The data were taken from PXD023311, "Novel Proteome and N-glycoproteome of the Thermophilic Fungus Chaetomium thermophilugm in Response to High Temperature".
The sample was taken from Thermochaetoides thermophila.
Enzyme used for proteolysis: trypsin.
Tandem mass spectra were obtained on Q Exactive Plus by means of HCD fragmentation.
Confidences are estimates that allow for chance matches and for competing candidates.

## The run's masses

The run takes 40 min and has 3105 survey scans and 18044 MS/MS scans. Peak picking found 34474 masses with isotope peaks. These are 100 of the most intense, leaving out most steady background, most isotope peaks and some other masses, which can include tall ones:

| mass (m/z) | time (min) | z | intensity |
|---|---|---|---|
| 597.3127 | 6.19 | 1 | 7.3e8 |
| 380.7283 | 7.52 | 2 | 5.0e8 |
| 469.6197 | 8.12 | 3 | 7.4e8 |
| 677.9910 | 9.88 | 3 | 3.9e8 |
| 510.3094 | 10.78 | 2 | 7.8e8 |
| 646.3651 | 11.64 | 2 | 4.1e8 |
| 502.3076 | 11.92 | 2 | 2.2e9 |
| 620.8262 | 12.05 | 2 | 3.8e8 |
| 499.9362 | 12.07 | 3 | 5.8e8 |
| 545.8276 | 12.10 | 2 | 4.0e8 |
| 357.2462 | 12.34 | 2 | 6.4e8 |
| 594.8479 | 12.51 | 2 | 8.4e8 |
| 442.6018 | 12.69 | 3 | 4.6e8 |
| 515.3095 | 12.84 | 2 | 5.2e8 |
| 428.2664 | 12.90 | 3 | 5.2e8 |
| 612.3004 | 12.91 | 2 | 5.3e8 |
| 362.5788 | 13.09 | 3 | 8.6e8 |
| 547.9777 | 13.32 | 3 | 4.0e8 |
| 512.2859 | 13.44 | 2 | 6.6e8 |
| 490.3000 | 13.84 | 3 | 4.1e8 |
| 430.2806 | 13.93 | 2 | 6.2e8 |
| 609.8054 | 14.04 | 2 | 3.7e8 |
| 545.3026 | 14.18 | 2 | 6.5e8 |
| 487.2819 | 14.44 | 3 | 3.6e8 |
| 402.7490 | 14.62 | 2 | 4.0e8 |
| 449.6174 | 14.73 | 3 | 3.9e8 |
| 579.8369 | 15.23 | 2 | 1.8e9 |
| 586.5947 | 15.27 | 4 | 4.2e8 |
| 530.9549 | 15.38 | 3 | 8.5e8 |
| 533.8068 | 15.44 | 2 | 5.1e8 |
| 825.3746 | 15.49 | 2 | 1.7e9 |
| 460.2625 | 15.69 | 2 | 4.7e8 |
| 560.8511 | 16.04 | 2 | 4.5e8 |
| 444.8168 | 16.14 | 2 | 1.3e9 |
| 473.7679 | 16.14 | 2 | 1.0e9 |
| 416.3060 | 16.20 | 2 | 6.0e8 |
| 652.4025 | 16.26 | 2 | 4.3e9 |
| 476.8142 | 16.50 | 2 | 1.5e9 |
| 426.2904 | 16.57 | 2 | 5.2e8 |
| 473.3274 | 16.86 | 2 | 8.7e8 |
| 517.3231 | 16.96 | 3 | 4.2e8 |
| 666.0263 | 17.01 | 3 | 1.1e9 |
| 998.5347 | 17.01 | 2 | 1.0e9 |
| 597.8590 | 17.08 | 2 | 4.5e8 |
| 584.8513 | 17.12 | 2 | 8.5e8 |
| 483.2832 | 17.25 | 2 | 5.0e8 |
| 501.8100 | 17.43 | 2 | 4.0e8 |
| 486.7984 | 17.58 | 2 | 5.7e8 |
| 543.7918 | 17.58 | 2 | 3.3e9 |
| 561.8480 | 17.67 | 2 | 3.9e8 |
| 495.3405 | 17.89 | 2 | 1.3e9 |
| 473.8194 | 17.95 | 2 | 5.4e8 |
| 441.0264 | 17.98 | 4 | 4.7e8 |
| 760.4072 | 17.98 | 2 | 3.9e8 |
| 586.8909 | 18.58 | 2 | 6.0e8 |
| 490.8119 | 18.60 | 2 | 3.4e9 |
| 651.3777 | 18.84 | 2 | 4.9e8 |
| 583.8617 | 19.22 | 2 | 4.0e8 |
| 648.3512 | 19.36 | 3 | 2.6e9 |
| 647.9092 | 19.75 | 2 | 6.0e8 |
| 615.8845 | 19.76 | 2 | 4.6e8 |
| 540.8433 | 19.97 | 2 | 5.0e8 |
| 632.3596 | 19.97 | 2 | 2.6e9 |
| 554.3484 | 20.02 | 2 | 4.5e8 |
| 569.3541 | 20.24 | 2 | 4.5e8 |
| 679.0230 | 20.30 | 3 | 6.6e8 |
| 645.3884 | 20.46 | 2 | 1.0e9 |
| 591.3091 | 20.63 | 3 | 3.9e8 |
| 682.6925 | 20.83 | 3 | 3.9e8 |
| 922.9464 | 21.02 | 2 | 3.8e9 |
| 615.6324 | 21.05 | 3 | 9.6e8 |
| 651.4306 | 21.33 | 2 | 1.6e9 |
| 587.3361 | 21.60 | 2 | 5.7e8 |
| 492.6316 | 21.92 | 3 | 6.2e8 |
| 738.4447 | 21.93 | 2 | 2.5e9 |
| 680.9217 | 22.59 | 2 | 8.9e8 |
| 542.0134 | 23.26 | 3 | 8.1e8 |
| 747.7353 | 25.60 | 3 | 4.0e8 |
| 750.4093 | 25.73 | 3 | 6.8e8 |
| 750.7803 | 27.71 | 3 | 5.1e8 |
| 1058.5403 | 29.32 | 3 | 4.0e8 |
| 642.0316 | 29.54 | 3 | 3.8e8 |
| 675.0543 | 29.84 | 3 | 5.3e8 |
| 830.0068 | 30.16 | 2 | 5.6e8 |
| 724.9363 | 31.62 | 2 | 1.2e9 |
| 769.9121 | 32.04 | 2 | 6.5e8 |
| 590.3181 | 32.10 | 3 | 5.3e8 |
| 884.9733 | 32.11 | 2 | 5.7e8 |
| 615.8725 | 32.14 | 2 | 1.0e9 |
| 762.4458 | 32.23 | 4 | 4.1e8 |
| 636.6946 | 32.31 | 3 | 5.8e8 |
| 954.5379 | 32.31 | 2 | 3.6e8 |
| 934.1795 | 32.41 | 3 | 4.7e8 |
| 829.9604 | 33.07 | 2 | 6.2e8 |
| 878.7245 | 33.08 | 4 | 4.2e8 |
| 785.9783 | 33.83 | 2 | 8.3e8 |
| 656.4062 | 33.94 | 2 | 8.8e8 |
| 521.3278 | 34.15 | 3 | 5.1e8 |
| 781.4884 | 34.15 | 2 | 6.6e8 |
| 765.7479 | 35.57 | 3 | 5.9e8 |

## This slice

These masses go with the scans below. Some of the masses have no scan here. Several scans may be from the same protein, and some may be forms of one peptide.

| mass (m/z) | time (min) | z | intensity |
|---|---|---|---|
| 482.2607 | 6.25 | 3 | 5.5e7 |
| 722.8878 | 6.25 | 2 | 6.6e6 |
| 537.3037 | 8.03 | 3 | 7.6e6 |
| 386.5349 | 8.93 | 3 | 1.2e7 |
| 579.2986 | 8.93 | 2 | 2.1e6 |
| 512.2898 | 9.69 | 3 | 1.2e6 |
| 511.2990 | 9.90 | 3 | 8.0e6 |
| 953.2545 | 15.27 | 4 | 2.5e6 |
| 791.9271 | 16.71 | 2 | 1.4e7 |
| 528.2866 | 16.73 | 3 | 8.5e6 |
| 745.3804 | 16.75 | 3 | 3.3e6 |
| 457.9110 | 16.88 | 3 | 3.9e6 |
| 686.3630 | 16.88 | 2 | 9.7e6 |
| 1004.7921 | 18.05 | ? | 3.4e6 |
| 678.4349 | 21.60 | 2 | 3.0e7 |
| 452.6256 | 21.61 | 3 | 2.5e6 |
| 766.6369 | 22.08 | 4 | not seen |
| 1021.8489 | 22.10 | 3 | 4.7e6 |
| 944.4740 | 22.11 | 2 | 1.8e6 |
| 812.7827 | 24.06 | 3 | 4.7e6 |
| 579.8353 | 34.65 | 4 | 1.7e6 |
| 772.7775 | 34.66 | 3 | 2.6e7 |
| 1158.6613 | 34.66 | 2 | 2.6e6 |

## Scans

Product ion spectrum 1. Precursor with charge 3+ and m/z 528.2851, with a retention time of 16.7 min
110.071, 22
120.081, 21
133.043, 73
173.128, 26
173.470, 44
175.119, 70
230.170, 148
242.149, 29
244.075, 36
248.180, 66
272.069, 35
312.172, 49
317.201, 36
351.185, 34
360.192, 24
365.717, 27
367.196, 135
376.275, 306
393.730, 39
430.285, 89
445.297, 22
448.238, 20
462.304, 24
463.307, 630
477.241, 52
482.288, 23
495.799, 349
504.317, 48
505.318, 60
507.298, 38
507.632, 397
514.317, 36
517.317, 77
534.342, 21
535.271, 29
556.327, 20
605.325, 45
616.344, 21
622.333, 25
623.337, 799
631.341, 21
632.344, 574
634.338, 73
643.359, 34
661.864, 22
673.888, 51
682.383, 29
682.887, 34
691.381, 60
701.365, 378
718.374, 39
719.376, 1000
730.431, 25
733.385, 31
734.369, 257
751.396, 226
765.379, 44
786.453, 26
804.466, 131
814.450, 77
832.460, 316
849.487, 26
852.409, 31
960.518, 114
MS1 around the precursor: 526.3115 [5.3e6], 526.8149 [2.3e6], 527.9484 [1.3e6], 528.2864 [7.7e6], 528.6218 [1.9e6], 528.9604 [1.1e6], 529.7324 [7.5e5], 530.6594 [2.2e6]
Possible peptides:
1. [TMT6plex]-SISDSLQC[Carbamidomethyl]SK[TMT6plex] (99%)
From: Putative transcription elongation factor (CTHT_0060860, G0SF55, Chaetomium thermophilum)
Annotation: imm C(cam) at 133.04, intact tag at 230.17, LQ internal at 242.15, y3 2+ at 312.17, b1 at 317.20, y4-H2O 2+ at 367.20, y1 at 376.28, b2 at 430.29, y2-H2O at 445.30, y2 at 463.31, b3 at 517.32, y3-H2O at 605.33, y3 at 623.34, b4 at 632.34, a5 at 691.38, b5-H2O at 701.37, b5 at 719.38, y4-H2O at 733.39, y4-NH3 at 734.37, y4 at 751.40, a6 at 804.47, b6-H2O at 814.45, b6 at 832.46, b7 at 960.52

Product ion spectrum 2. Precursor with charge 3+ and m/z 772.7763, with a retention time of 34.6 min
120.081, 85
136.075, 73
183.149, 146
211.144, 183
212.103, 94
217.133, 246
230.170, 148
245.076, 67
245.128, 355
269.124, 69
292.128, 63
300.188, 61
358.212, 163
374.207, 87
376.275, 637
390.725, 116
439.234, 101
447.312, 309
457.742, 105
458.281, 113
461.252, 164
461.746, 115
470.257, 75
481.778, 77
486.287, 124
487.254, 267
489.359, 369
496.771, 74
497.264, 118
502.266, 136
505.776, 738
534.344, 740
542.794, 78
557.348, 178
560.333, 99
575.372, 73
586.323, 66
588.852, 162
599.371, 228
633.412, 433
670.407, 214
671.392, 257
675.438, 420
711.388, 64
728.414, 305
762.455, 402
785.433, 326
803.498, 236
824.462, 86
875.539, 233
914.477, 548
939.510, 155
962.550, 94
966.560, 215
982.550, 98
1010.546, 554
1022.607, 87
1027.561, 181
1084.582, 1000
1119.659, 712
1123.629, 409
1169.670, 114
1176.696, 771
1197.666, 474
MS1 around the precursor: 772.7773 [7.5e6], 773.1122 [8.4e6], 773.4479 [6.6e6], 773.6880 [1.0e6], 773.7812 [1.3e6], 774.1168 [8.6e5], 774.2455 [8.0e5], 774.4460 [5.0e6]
Possible peptides:
1. [TMT6plex]-GQALADELGIPFLEVSAK[TMT6plex] (99%)
From: GTP-binding protein (CTHT_0032610, G0S584, Chaetomium thermophilum)
Annotation: imm F at 120.08, IP-CO internal at 183.15, IP internal at 211.14, PF-CO internal at 217.13, intact tag at 230.17, DE internal at 245.08, PF internal at 245.13, IPF internal at 358.21, y1 at 376.28, y2 at 447.31, b3 at 486.29, PFLE internal at 487.25, y3 at 534.34, y8 2+ at 560.33, PFLEV internal at 586.32, b4 at 599.37, y4 at 633.41, b5 at 670.41, y5 at 762.46, b6 at 785.43, y6 at 875.54, b7 at 914.48, y7 at 1022.61, b8 at 1027.56, b9 at 1084.58, y8 at 1119.66, a10 at 1169.67, b10 at 1197.67

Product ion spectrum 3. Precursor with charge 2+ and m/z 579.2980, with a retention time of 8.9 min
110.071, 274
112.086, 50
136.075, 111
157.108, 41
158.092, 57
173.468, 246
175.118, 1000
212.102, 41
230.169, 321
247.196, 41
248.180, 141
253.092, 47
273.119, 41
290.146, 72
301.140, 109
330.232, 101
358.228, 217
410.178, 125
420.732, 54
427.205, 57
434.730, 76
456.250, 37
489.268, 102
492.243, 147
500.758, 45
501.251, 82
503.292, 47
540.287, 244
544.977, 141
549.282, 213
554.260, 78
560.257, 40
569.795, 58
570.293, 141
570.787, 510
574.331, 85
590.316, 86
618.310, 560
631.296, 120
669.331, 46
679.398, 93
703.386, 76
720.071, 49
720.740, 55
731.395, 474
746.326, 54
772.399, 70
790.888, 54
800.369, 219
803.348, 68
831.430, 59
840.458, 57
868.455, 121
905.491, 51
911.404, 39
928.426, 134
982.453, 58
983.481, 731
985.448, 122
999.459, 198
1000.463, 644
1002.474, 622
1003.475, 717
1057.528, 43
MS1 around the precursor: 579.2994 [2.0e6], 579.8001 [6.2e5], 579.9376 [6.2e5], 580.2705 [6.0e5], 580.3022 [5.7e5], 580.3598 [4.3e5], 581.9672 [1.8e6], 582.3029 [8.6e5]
Possible peptides:
1. [TMT6plex]-QMELHDR (99%)
From: Peroxisomal targeting signal receptor (CTHT_0008970, G0S072, Chaetomium thermophilum)
Annotation: imm H at 110.07, imm R-NH3 at 112.09, y1-H2O at 157.11, y1-NH3 at 158.09, y1 at 175.12, intact tag at 230.17, HD internal at 253.09, y2-NH3 at 273.12, y2 at 290.15, a1 at 330.23, b1 at 358.23, y3-NH3 at 410.18, y3 at 427.21, b5 2+ at 434.73, b2 at 489.27, b6 2+ at 492.24, y4 at 540.29, parent-H2O 2+ at 570.29, parent-NH3 2+ at 570.79, a3 at 590.32, b3 at 618.31, y5 at 669.33, b4 at 731.40, y6 at 800.37, a5 at 840.46, b5 at 868.46, b6 at 983.48

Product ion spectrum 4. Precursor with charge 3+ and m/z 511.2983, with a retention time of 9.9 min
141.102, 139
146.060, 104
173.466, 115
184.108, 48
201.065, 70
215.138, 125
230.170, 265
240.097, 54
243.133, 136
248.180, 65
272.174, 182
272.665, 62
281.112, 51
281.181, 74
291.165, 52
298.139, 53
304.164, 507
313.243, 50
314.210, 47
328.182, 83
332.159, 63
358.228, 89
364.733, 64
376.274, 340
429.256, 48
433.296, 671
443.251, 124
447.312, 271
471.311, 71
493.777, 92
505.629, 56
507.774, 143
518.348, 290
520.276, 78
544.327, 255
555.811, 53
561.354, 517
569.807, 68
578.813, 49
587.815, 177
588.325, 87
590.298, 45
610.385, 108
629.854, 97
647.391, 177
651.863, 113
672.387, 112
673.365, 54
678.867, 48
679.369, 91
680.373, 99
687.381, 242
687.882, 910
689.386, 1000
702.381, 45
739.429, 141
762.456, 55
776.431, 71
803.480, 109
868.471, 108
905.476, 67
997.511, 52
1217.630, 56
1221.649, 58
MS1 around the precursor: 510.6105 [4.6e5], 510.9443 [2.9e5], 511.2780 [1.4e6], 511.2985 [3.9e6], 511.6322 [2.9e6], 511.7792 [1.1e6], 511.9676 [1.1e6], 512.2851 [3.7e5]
Possible peptides:
1. [TMT6plex]-QLREEEAAK[TMT6plex] (99%)
From: Peroxisomal targeting signal receptor (CTHT_0008970, G0S072, Chaetomium thermophilum)
Annotation: intact tag at 230.17, b3 2+ at 314.21, b1 at 358.23, y1 at 376.27, b5 2+ at 443.25, y2 at 447.31, b2 at 471.31, b6 2+ at 507.77, y3 at 518.35, b8-H2O 2+ at 569.81, b8 2+ at 578.81, b3-NH3 at 610.39, y4 at 647.39, b4-NH3 at 739.43, y5 at 776.43, b5-NH3 at 868.47, y6 at 905.48, b6-NH3 at 997.51

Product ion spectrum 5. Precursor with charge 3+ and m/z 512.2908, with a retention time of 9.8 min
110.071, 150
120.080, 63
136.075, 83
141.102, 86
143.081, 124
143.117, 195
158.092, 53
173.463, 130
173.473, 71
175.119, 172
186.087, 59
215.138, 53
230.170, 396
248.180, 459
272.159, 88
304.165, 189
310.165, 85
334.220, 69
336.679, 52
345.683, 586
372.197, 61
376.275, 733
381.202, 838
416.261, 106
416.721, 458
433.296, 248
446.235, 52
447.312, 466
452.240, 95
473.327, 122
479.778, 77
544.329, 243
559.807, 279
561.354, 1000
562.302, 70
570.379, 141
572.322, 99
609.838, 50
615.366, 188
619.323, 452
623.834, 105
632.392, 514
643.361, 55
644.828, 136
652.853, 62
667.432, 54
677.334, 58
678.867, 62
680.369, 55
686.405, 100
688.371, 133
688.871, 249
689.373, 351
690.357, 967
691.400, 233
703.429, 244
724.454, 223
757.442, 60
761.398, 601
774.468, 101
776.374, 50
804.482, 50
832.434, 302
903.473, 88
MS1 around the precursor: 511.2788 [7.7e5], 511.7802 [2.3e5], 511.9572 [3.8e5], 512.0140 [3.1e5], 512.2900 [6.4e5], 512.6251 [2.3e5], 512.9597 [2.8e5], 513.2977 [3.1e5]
Possible peptides:
1. [TMT6plex]-SSSAGAAAAANAK[TMT6plex] (99%)
From: Putative mitochondrial carrier family protein (CTHT_0053490, G0SDY9, Chaetomium thermophilum)
Annotation: AA internal at 143.08, AN-CO internal at 158.09, AN internal at 186.09, intact tag at 230.17, y1 at 376.28, y2 at 447.31, y3-NH3 at 544.33, y3 at 561.35, b4 at 562.30, y12 2+ at 609.84, y4-NH3 at 615.37, b5 at 619.32, y4 at 632.39, y5-NH3 at 686.41, b6 at 690.36, y5 at 703.43, y6-NH3 at 757.44, b7 at 761.40, y6 at 774.47, b8 at 832.43, b9 at 903.47

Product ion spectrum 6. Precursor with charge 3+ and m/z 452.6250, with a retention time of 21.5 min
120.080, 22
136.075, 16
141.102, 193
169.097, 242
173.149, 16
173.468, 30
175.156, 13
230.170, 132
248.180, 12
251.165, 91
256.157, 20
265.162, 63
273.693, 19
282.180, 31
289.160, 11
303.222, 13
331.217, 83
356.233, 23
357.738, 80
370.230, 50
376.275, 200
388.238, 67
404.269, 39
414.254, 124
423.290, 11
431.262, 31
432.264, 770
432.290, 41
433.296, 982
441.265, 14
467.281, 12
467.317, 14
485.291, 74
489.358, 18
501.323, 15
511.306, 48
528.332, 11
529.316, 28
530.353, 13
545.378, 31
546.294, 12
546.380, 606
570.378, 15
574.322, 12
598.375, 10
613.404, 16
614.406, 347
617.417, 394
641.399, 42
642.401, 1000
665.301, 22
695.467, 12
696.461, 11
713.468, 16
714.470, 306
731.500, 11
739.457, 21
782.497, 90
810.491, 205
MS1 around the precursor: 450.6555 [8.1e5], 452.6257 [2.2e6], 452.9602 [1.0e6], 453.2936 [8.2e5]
Possible peptides:
1. [TMT6plex]-TTPLPALGK[TMT6plex] (99%)
From: Porphobilinogen deaminase (CTHT_0027800, G0S786, Chaetomium thermophilum)
Annotation: PA-CO internal at 141.10, PA internal at 169.10, intact tag at 230.17, y3 2+ at 273.69, LPA internal at 282.18, a1 at 303.22, b1 at 331.22, y5 2+ at 357.74, y1 at 376.28, a2 at 404.27, b2-H2O at 414.25, b2 at 432.26, y2 at 433.30, a3 at 501.32, b3-H2O at 511.31, b3 at 529.32, y3 at 546.38, a4 at 614.41, y4 at 617.42, b4 at 642.40, y5 at 714.47, b5 at 739.46, a6 at 782.50, b6 at 810.49

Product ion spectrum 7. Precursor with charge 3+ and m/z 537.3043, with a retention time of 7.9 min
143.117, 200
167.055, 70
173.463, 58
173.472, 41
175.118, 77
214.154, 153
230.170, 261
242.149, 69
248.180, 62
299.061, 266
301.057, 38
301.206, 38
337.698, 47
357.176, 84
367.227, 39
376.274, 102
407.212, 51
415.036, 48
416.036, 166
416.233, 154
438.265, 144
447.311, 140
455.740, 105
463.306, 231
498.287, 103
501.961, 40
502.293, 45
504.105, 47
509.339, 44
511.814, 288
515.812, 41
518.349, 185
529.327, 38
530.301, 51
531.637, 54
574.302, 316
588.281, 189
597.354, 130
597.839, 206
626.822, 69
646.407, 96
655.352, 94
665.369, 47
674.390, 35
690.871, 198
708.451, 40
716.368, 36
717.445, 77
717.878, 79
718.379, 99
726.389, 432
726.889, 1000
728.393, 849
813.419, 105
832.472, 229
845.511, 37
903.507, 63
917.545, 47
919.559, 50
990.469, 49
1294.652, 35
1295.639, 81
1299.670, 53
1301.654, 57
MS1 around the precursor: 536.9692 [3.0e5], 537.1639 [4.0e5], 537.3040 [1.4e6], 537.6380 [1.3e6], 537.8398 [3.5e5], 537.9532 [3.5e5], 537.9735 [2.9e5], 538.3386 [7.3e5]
Possible peptides:
1. [TMT6plex]-AN[Deamidated]GDK[TMT6plex]SDSK[TMT6plex] (99%)
From: Putative pab1-binding protein (CTHT_0061050, G0SF74, Chaetomium thermophilum)
Annotation: intact tag at 230.17, b1 at 301.21, y1 at 376.27, b2 at 416.23, y2 at 463.31, y5 2+ at 511.81, b7 2+ at 574.30, b4 at 588.28, y7 2+ at 597.84, y8 2+ at 655.35, y4 at 665.37

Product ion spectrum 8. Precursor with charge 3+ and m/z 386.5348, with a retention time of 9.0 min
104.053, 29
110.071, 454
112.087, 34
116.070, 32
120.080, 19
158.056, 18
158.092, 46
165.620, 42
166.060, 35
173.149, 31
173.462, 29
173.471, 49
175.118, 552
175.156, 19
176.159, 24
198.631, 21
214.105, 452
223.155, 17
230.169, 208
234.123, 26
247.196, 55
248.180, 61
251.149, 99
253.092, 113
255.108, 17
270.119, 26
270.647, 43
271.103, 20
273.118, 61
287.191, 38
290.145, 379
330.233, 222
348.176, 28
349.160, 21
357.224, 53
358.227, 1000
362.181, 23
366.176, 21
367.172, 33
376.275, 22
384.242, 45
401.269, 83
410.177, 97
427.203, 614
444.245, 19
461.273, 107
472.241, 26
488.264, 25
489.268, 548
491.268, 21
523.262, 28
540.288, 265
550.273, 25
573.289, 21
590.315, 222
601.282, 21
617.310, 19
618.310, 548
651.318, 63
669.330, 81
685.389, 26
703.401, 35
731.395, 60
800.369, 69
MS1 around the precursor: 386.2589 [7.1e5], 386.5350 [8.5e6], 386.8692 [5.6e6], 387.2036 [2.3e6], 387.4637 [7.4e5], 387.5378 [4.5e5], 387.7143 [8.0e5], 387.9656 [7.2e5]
Same neutral mass as scan 3, at another charge and at about the same time. The peaks in common include scan 3's b3, b4, y1, y2, y3, y4, y5 and y6.
Possible peptides:
1. [TMT6plex]-QMELHDR (99%)
From: Peroxisomal targeting signal receptor (CTHT_0008970, G0S072, Chaetomium thermophilum)
Annotation: imm M at 104.05, imm H at 110.07, imm R-NH3 at 112.09, y1-NH3 at 158.09, y1 at 175.12, y3 2+ at 214.11, LH-CO internal at 223.16, intact tag at 230.17, LH internal at 251.15, HD internal at 253.09, y4 2+ at 270.65, y2-NH3 at 273.12, y2 at 290.15, a1 at 330.23, b1 at 358.23, LHD internal at 366.18, y3-NH3 at 410.18, y3 at 427.20, a2 at 461.27, b2-NH3 at 472.24, b2 at 489.27, y4-NH3 at 523.26, y4 at 540.29, a3 at 590.32, b3-NH3 at 601.28, b3 at 618.31, y5-H2O at 651.32, y5 at 669.33, a4 at 703.40, b4 at 731.40, y6 at 800.37

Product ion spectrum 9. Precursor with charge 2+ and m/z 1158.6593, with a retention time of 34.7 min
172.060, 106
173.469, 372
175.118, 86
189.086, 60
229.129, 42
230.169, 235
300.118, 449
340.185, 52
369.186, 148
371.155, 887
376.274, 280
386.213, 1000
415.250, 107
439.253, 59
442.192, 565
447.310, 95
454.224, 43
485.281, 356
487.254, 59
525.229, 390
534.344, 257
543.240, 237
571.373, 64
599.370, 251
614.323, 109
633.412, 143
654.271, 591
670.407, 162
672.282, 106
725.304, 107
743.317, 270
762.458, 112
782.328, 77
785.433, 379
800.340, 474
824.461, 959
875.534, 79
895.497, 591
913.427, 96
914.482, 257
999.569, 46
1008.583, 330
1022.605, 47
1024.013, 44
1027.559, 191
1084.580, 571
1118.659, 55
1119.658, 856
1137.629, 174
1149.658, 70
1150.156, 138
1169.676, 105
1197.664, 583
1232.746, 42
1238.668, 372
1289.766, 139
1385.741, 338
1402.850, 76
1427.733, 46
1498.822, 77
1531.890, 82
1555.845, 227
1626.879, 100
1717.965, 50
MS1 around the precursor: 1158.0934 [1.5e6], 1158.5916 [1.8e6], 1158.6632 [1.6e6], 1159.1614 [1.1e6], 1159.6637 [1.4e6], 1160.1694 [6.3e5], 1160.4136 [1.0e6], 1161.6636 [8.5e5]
The same neutral mass as scan 2, in a different charge state and at about the same time. Shared peaks include scan 2's y1, y2, y3, y4, y5, y6, y7 and y8.
Possible peptides:
1. [TMT6plex]-GQALADELGIPFLEVSAK[TMT6plex] (99%)
From: GTP-binding protein (CTHT_0032610, G0S584, Chaetomium thermophilum)
Annotation: intact tag at 230.17, y1 at 376.27, b2 at 415.25, y2 at 447.31, PFLE internal at 487.25, y3 at 534.34, a4 at 571.37, b4 at 599.37, y4 at 633.41, b5 at 670.41, y5 at 762.46, b6 at 785.43, y6 at 875.53, b7 at 914.48, a8 at 999.57, y7 at 1022.61, b8 at 1027.56, b9 at 1084.58, y8 at 1119.66, parent-H2O 2+ at 1149.66, parent-NH3 2+ at 1150.16, a10 at 1169.68, b10 at 1197.66, y9 at 1232.75, y10 at 1289.77, y11 at 1402.85, y12 at 1531.89, y14 at 1717.97

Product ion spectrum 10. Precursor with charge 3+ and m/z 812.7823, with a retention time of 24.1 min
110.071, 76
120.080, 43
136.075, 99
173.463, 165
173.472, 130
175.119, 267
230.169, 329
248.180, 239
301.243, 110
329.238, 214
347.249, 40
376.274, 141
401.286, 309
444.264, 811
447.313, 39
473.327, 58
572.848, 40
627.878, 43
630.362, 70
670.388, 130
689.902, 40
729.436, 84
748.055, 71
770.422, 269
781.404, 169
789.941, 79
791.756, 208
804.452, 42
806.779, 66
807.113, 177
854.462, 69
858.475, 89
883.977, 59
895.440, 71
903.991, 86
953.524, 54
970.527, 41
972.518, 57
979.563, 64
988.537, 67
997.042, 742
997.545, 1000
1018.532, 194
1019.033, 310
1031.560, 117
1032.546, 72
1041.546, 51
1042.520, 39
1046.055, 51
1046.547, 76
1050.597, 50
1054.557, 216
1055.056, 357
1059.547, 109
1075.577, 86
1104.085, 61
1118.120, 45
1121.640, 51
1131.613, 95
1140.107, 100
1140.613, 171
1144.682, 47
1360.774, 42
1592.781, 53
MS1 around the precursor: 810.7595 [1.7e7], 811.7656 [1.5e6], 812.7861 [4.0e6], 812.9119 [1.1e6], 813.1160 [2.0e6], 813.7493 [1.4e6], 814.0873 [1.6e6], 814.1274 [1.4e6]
Possible peptides:
1. [TMT6plex]-VN[Deamidated]SVVENSPAAAAGLRPGDLIR (99%)
From: Probable 26S proteasome regulatory subunit p27 (CTHT_0053980, G0SBL2, Chaetomium thermophilum)
Annotation: y1 at 175.12, intact tag at 230.17, a1 at 301.24, b1 at 329.24, y3 at 401.29, b2 at 444.26, b4 at 630.36, y6 at 670.39, b5 at 729.44, y16 2+ at 789.94, parent-H2O 3+ at 806.78, parent-NH3 3+ at 807.11, y17 2+ at 854.46, b6 at 858.48, b16 2+ at 883.98, y18 2+ at 903.99, y19 2+ at 953.52, b7 at 972.52, y9-NH3 at 979.56, y20-NH3 2+ at 988.54, y20 2+ at 997.04, y20 2+ 13C at 997.55, b19 2+ at 1018.53, b19 2+ 13C at 1019.03, a8 at 1031.56, b8-H2O at 1041.55, b8-NH3 at 1042.52, y21-NH3 2+ at 1046.06, y10-NH3 at 1050.60, y21 2+ at 1054.56, y21 2+ 13C at 1055.06, b8 at 1059.55, y11-NH3 at 1121.64, b21 2+ at 1131.61, y14-NH3 at 1360.77

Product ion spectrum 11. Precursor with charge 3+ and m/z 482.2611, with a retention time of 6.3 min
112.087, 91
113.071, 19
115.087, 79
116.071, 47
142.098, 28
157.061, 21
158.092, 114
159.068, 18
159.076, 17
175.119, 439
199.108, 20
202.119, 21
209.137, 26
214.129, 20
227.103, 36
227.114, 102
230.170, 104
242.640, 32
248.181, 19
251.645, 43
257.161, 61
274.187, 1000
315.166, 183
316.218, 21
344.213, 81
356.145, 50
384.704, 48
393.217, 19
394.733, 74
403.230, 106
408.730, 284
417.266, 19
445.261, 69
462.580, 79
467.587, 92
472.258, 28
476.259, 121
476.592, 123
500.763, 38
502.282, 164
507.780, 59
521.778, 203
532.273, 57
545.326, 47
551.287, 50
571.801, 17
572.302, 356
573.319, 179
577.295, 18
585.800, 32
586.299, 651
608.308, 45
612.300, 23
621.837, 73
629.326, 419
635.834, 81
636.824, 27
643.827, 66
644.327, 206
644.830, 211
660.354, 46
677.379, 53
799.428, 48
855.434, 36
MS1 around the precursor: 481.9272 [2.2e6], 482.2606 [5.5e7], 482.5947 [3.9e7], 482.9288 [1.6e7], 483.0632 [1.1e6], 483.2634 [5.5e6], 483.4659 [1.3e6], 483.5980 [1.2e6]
Possible peptides:
1. [TMT6plex]-NTGASRPEEVR (99%)
From: Probable 26S proteasome regulatory subunit p27 (CTHT_0053980, G0SBL2, Chaetomium thermophilum)
Annotation: imm R-NH3 at 112.09, y1-NH3 at 158.09, TG internal at 159.08, y1 at 175.12, PE-CO internal at 199.11, y3 2+ at 202.12, PE internal at 227.10, intact tag at 230.17, y2-NH3 at 257.16, y2 at 274.19, y5 2+ at 315.17, a1 at 316.22, b1 at 344.21, PEE internal at 356.15, y6-NH3 2+ at 384.70, y6 2+ at 393.22, y3 at 403.23, b6 2+ at 408.73, a2 at 417.27, b2 at 445.26, parent-H2O 3+ at 476.26, parent-H2O 3+ 13C at 476.59, y9 2+ at 500.76, b3 at 502.28, b8 2+ at 521.78, y4 at 532.27, a4 at 545.33, y10 2+ at 551.29, b4 at 573.32, b9-H2O 2+ at 577.30, b9 2+ at 586.30, y5-NH3 at 612.30, y5 at 629.33, b10 2+ at 635.83, b5 at 660.35, b6-NH3 at 799.43, y7-NH3 at 855.43

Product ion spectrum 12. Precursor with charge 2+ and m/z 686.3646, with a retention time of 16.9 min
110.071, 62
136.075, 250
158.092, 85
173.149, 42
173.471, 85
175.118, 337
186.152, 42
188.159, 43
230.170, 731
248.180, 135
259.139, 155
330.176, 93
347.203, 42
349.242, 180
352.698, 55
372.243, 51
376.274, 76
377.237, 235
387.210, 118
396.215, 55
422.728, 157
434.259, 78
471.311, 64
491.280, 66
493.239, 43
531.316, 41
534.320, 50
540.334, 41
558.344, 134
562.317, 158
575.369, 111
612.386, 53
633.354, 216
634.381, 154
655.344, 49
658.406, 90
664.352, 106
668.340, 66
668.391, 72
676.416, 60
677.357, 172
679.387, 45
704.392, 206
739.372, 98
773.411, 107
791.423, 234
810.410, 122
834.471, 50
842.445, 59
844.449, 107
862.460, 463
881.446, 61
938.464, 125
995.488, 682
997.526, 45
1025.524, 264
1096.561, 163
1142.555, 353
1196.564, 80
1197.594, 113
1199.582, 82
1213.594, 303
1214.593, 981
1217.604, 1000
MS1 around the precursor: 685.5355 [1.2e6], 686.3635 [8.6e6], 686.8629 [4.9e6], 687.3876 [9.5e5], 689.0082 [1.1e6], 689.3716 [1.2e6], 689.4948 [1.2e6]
Possible peptides:
1. [TMT6plex]-FGGAAASAYATR (99%)
From: Putative pab1-binding protein (CTHT_0061050, G0SF74, Chaetomium thermophilum)
Annotation: imm Y at 136.08, y1-NH3 at 158.09, y1 at 175.12, intact tag at 230.17, y2-NH3 at 259.14, y3-NH3 at 330.18, y3 at 347.20, a1 at 349.24, b1 at 377.24, b2 at 434.26, b3 at 491.28, y4-NH3 at 493.24, a4 at 534.32, b4 at 562.32, b5 at 633.35, y6 at 668.34, parent-H2O 2+ at 677.36, b6 at 704.39, y7 at 739.37, b7-H2O at 773.41, b7 at 791.42, y8 at 810.41, a8 at 834.47, b8-H2O at 844.45, b8 at 862.46, y9 at 881.45, y10 at 938.46, y11 at 995.49, a9 at 997.53, b9 at 1025.52, b10 at 1096.56

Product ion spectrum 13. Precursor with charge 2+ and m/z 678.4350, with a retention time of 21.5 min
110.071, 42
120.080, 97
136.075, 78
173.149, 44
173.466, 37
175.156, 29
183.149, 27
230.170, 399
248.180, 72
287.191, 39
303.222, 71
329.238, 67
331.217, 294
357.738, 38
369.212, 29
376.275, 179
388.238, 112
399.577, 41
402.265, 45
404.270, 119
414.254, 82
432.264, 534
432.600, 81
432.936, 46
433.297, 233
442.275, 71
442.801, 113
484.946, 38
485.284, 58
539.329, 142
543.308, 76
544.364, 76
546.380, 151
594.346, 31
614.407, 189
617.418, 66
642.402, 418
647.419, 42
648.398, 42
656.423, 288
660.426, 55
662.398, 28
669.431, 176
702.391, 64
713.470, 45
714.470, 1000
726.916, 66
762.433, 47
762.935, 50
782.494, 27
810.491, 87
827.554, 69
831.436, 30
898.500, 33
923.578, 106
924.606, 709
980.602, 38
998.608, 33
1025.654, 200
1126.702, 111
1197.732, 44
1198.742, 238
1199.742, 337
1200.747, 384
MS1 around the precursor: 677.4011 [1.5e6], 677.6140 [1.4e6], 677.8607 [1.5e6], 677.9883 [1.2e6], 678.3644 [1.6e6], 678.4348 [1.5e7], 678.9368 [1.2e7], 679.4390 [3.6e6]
Same neutral mass as scan 6, in a different charge state and at about the same time. The peaks in common include scan 6's b4, b6, y1, y2, y3, y4, y5 and y5 2+.
Possible peptides:
1. [TMT6plex]-TTPLPALGK[TMT6plex] (99%)
From: Porphobilinogen deaminase (CTHT_0027800, G0S786, Chaetomium thermophilum)
Annotation: intact tag at 230.17, a1 at 303.22, b1 at 331.22, y5 2+ at 357.74, y1 at 376.28, a2 at 404.27, b2-H2O at 414.25, b2 at 432.26, y2 at 433.30, y3 at 546.38, a4 at 614.41, y4 at 617.42, b4 at 642.40, parent-H2O 2+ at 669.43, y5 at 714.47, a6 at 782.49, b6 at 810.49, y6 at 827.55, b7 at 923.58, y7 at 924.61, b8 at 980.60, y8 at 1025.65

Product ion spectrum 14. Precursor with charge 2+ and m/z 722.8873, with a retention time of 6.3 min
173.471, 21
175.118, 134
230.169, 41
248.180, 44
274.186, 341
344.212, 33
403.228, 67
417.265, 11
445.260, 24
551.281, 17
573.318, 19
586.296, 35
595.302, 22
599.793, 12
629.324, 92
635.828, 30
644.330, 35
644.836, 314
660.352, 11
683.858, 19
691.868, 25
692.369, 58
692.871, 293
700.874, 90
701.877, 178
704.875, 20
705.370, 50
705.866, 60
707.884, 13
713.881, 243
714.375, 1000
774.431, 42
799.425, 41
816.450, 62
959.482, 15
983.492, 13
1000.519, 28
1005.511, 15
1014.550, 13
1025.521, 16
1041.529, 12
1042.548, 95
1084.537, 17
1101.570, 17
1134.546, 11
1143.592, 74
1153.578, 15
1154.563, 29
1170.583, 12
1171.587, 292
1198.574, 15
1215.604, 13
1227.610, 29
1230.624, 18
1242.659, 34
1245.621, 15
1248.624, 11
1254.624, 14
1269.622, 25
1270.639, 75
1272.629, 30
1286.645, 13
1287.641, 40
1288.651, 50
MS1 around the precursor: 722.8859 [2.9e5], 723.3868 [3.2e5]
The same neutral mass as scan 11, at another charge and at about the same time. Recurring here: that scan's b5, b9 2+, b10 2+, y1, y2, y3, y5 and y10 2+.
Possible peptides:
1. [TMT6plex]-NTGASRPEEVR (99%)
From: Probable 26S proteasome regulatory subunit p27 (CTHT_0053980, G0SBL2, Chaetomium thermophilum)
Annotation: y1 at 175.12, intact tag at 230.17, y2 at 274.19, b1 at 344.21, y3 at 403.23, a2 at 417.27, b2 at 445.26, y10 2+ at 551.28, b4 at 573.32, b9 2+ at 586.30, y5 at 629.32, b10 2+ at 635.83, b5 at 660.35, parent-H2O 2+ at 713.88, parent-NH3 2+ at 714.38, b6-NH3 at 799.43, b6 at 816.45, y9-NH3 at 983.49, y9 at 1000.52, a8 at 1014.55, b8-NH3 at 1025.52, b8 at 1042.55, y10-NH3 at 1084.54, y10 at 1101.57, a9 at 1143.59, b9-H2O at 1153.58, b9-NH3 at 1154.56, b9 at 1171.59

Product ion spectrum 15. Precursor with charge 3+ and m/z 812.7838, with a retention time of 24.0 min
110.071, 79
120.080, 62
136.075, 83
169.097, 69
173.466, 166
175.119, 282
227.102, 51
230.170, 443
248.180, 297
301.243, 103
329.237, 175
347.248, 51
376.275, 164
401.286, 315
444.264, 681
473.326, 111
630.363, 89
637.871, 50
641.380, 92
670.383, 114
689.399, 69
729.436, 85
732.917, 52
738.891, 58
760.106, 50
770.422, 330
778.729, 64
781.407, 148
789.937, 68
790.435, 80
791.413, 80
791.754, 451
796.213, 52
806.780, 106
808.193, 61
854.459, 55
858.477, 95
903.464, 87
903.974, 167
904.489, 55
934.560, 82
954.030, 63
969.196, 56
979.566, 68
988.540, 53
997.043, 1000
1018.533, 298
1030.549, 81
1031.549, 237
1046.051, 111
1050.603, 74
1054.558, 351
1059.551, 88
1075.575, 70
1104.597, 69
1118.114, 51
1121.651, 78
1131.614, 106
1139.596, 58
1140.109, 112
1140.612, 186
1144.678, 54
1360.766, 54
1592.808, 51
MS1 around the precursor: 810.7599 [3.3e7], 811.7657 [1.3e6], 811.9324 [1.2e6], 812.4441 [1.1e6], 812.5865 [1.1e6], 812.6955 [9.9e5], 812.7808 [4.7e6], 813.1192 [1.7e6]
Same precursor as scan 10 and at about the same time. Recurring here: scan 10's b21 2+, y1, y3, y6, y16 2+, y17 2+, y20 2+ and y21 2+.
Possible peptides:
1. [TMT6plex]-VN[Deamidated]SVVENSPAAAAGLRPGDLIR (90%)
From: Probable 26S proteasome regulatory subunit p27 (CTHT_0053980, G0SBL2, Chaetomium thermophilum)
Annotation: PA internal at 169.10, y1 at 175.12, intact tag at 230.17, a1 at 301.24, b1 at 329.24, y3 at 401.29, b2 at 444.26, b4 at 630.36, y6 at 670.38, y14 2+ at 689.40, b5 at 729.44, y15 2+ at 732.92, y16 2+ at 789.94, y16 2+ 13C at 790.44, parent-H2O 3+ at 806.78, y17 2+ at 854.46, b6 at 858.48, y9-NH3 at 979.57, y20 2+ at 997.04, b19 2+ at 1018.53, a8 at 1031.55, y21-NH3 2+ at 1046.05, y10-NH3 at 1050.60, y21 2+ at 1054.56, b8 at 1059.55, b21 2+ at 1131.61, y14-NH3 at 1360.77

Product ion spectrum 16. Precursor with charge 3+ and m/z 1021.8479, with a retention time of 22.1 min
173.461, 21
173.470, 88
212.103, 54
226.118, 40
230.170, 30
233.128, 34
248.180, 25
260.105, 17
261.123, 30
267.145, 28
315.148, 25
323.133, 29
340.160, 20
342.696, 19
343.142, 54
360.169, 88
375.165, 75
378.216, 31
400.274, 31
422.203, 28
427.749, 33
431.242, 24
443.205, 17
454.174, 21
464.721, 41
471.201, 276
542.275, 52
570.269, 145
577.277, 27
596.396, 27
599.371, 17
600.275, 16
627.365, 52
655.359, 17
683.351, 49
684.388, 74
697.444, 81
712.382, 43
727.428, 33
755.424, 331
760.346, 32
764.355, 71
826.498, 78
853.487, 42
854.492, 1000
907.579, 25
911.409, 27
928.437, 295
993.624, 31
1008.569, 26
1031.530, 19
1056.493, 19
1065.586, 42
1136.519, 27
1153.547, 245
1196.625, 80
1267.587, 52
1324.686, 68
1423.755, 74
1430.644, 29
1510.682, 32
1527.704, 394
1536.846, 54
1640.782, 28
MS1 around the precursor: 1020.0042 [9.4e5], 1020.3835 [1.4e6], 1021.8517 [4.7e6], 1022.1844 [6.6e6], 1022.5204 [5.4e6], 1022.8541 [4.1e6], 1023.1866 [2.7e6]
Possible peptides:
1. [TMT6plex]-SGGPVGAVPGGMQVIPYNPQPAGGHYGNR (99%)
From: Putative pab1-binding protein (CTHT_0061050, G0SF74, Chaetomium thermophilum)
Annotation: NP internal at 212.10, PQ internal at 226.12, intact tag at 230.17, PY-CO internal at 233.13, MQ internal at 260.11, PY internal at 261.12, NPQ internal at 340.16, PGGM internal at 343.14, PYN internal at 375.17, b3 at 431.24, y9 2+ at 464.72, PGGMQ internal at 471.20, PGGMQV internal at 570.27, y11 2+ at 577.28, a5 at 599.37, PYNPQ internal at 600.28, b5 at 627.37, b6 at 684.39, a7 at 727.43, b7 at 755.42, y7 at 760.35, y14 2+ at 764.36, a8 at 826.50, b8 at 854.49, y9-NH3 at 911.41, y9 at 928.44, b10 at 1008.57, y10 at 1056.49, b11 at 1065.59, y11-NH3 at 1136.52, y11 at 1153.55, b12 at 1196.63, y12 at 1267.59, b13 at 1324.69, b14 at 1423.76, y13 at 1430.64, y14-NH3 at 1510.68, y14 at 1527.70, b15 at 1536.85, y15 at 1640.78

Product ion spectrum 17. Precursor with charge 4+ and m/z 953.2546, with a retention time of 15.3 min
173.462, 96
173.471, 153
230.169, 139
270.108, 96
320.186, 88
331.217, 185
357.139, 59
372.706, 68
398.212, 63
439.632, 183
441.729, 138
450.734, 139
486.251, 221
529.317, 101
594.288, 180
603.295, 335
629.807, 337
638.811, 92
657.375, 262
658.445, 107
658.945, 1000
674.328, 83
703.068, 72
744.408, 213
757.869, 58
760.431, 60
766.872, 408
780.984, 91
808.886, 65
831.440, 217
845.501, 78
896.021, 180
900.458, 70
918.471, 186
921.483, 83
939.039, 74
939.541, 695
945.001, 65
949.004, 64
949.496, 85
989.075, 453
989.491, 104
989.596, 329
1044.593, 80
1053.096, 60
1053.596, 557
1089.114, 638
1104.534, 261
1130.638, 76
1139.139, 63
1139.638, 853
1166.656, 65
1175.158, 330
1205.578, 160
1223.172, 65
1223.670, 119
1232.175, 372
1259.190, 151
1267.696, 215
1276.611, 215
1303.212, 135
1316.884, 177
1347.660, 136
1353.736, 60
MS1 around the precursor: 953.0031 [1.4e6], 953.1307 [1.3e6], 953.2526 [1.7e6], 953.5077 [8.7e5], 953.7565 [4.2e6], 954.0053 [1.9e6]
Possible peptides: no reliable match

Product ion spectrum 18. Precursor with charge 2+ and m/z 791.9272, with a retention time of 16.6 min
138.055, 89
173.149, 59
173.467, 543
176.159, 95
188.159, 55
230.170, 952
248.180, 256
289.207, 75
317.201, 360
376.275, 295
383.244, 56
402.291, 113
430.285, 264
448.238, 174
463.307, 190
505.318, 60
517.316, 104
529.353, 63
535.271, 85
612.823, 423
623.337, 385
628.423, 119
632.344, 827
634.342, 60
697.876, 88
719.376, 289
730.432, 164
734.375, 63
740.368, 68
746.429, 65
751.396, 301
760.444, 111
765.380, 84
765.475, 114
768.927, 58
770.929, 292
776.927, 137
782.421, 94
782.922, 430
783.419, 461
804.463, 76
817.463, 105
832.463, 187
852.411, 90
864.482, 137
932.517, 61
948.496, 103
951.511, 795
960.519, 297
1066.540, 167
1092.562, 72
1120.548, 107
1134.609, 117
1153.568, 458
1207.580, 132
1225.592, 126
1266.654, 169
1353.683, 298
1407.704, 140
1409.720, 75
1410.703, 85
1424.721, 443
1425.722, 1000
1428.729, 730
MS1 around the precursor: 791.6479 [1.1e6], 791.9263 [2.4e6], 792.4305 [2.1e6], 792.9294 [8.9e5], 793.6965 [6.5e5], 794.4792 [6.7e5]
The same neutral mass as scan 1, at another charge and at about the same time. Recurring here: scan 1's b4, b5, b6, b7, y1, y2, y3 and y4.
Possible peptides:
1. [TMT6plex]-SISDSLQC[Carbamidomethyl]SK[TMT6plex] (99%)
From: Putative transcription elongation factor (CTHT_0060860, G0SF55, Chaetomium thermophilum)
Annotation: intact tag at 230.17, a1 at 289.21, b1 at 317.20, y1 at 376.28, a2 at 402.29, b2 at 430.29, y2 at 463.31, b3 at 517.32, y3 at 623.34, b4 at 632.34, b5 at 719.38, y4-NH3 at 734.38, y4 at 751.40, parent-H2O 2+ at 782.92, parent-NH3 2+ at 783.42, a6 at 804.46, b6 at 832.46, y5 at 864.48, a7 at 932.52, y6 at 951.51, b7 at 960.52, y7 at 1066.54, b8 at 1120.55, y8 at 1153.57, b9 at 1207.58, y9 at 1266.65

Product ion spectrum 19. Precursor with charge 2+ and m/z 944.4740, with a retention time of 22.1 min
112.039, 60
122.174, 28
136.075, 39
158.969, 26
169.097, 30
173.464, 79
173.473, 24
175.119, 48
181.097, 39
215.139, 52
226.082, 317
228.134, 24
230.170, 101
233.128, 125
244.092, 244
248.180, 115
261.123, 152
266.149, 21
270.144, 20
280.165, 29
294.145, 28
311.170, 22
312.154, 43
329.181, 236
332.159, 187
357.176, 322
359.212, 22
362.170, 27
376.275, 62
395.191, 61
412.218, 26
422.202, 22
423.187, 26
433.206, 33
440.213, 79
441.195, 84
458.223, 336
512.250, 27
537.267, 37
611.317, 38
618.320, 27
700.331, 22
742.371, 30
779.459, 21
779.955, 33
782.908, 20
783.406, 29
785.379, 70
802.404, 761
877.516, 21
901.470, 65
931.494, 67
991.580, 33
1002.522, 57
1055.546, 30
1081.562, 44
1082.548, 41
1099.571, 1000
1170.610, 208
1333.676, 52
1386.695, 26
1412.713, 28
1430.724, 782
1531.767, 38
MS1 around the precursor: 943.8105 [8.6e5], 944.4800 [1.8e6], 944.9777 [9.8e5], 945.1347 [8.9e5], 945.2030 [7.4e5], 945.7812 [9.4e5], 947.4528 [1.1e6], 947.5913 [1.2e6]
Possible peptides:
1. [Acetyl]-SNLTPYAPTVPSGPTSTR (99%)
From: Probable 26S proteasome regulatory subunit p27 (CTHT_0053980, G0SBL2, Chaetomium thermophilum)
Annotation: imm Y at 136.08, AP internal at 169.10, y1 at 175.12, LT internal at 215.14, b2-H2O at 226.08, NL internal at 228.13, PY-CO internal at 233.13, b2 at 244.09, PY internal at 261.12, APT internal at 270.14, a3 at 329.18, PYA internal at 332.16, b3 at 357.18, TPY internal at 362.17, TPYA internal at 433.21, b4-H2O at 440.21, b4-NH3 at 441.20, b4 at 458.22, b5-H2O at 537.27, y6 at 618.32, b6-H2O at 700.33, y8-NH3 at 785.38, y8 at 802.40, y9 at 901.47, y10 at 1002.52, y11-H2O at 1081.56, y11-NH3 at 1082.55, y11 at 1099.57, y12 at 1170.61, y13 at 1333.68, y14-H2O at 1412.71, y14 at 1430.72, y15 at 1531.77

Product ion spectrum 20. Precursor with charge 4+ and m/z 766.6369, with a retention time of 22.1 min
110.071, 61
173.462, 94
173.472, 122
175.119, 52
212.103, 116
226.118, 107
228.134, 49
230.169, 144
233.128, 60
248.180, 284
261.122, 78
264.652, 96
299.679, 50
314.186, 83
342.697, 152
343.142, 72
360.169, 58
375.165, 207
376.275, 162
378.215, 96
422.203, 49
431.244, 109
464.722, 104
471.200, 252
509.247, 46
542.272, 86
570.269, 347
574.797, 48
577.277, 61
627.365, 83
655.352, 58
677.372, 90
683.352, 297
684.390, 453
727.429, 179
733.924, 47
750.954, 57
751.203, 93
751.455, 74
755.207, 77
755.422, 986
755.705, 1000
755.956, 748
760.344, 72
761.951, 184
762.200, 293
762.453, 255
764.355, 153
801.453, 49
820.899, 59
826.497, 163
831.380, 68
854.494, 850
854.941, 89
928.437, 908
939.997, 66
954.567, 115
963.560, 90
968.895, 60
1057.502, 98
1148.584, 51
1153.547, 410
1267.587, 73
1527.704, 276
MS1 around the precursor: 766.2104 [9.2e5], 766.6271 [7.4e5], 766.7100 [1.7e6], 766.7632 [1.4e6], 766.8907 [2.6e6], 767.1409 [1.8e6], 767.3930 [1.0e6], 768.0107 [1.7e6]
The same neutral mass as scan 16, in a different charge state and at about the same time. The peaks in common include scan 16's y7, y9, y9 2+, y11, y11 2+, y12, y14 and y14 2+.
Possible peptides:
1. [TMT6plex]-SGGPVGAVPGGMQVIPYNPQPAGGHYGNR (99%)
From: Putative pab1-binding protein (CTHT_0061050, G0SF74, Chaetomium thermophilum)
Annotation: imm H at 110.07, y1 at 175.12, NP internal at 212.10, PQ internal at 226.12, QV internal at 228.13, intact tag at 230.17, PY-CO internal at 233.13, PY internal at 261.12, PGGM internal at 343.14, PYN internal at 375.17, b3 at 431.24, y9 2+ at 464.72, PGGMQ internal at 471.20, y4 at 509.25, PGGMQV internal at 570.27, y11 2+ at 577.28, b5 at 627.37, b6 at 684.39, a7 at 727.43, b7 at 755.42, y7 at 760.34, y14 2+ at 764.36, y15 2+ at 820.90, a8 at 826.50, y8 at 831.38, b8 at 854.49, y9 at 928.44, y11 at 1153.55, y12 at 1267.59, y14 at 1527.70

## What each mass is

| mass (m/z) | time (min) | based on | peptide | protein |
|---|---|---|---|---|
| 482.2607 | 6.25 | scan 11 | [TMT6plex]-NTGASRPEEVR | Probable 26S proteasome regulatory subunit p27 (G0SBL2) |
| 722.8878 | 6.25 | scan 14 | [TMT6plex]-NTGASRPEEVR | Probable 26S proteasome regulatory subunit p27 (G0SBL2) |
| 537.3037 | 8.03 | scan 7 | [TMT6plex]-AN[Deamidated]GDK[TMT6plex]SDSK[TMT6plex] | Putative pab1-binding protein (G0SF74) |
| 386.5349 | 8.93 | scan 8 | [TMT6plex]-QMELHDR | Peroxisomal targeting signal receptor (G0S072) |
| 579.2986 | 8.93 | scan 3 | [TMT6plex]-QMELHDR | Peroxisomal targeting signal receptor (G0S072) |
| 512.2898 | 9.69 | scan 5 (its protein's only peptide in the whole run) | [TMT6plex]-SSSAGAAAAANAK[TMT6plex] | Putative mitochondrial carrier family protein (G0SDY9) (rests on one peptide) |
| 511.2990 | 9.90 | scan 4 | [TMT6plex]-QLREEEAAK[TMT6plex] | Peroxisomal targeting signal receptor (G0S072) |
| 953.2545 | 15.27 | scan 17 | not assigned | - |
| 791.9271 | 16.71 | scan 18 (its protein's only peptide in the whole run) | [TMT6plex]-SISDSLQC[Carbamidomethyl]SK[TMT6plex] | Putative transcription elongation factor (G0SF55) (rests on one peptide) |
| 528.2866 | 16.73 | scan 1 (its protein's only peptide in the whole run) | [TMT6plex]-SISDSLQC[Carbamidomethyl]SK[TMT6plex] | Putative transcription elongation factor (G0SF55) (rests on one peptide) |
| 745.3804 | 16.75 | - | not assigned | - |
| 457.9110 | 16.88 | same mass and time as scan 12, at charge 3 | [TMT6plex]-FGGAAASAYATR | Putative pab1-binding protein (G0SF74) |
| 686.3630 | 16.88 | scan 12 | [TMT6plex]-FGGAAASAYATR | Putative pab1-binding protein (G0SF74) |
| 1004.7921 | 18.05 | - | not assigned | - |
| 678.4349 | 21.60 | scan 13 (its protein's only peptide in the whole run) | [TMT6plex]-TTPLPALGK[TMT6plex] | Porphobilinogen deaminase (G0S786) (rests on one peptide) |
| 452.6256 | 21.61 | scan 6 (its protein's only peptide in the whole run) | [TMT6plex]-TTPLPALGK[TMT6plex] | Porphobilinogen deaminase (G0S786) (rests on one peptide) |
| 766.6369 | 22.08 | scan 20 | [TMT6plex]-SGGPVGAVPGGMQVIPYNPQPAGGHYGNR | Putative pab1-binding protein (G0SF74) |
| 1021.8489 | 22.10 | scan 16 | [TMT6plex]-SGGPVGAVPGGMQVIPYNPQPAGGHYGNR | Putative pab1-binding protein (G0SF74) |
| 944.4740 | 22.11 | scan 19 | [Acetyl]-SNLTPYAPTVPSGPTSTR | Probable 26S proteasome regulatory subunit p27 (G0SBL2) |
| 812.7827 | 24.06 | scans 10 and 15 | [TMT6plex]-VN[Deamidated]SVVENSPAAAAGLRPGDLIR | Probable 26S proteasome regulatory subunit p27 (G0SBL2) |
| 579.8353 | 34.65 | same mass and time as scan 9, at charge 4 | [TMT6plex]-GQALADELGIPFLEVSAK[TMT6plex] | GTP-binding protein (G0S584) |
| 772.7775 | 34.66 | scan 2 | [TMT6plex]-GQALADELGIPFLEVSAK[TMT6plex] | GTP-binding protein (G0S584) |
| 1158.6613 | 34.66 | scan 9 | [TMT6plex]-GQALADELGIPFLEVSAK[TMT6plex] | GTP-binding protein (G0S584) |

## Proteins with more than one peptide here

- Scans 3, 4 and 8: 2 peptides of Peroxisomal targeting signal receptor (CTHT_0008970, G0S072, Chaetomium thermophilum). These scans cover residues 214-229 of its 648 residues.
- Scans 7, 12, 16 and 20: 3 peptides of Putative pab1-binding protein (CTHT_0061050, G0SF74, Chaetomium thermophilum). These scans cover residues 74-82 and 284-324 of its 484 residues.
- Scans 10, 11, 14, 15 and 19: 3 peptides of Probable 26S proteasome regulatory subunit p27 (CTHT_0053980, G0SBL2, Chaetomium thermophilum). These scans cover residues 2-19, 152-173 and 208-218 of its 240 residues.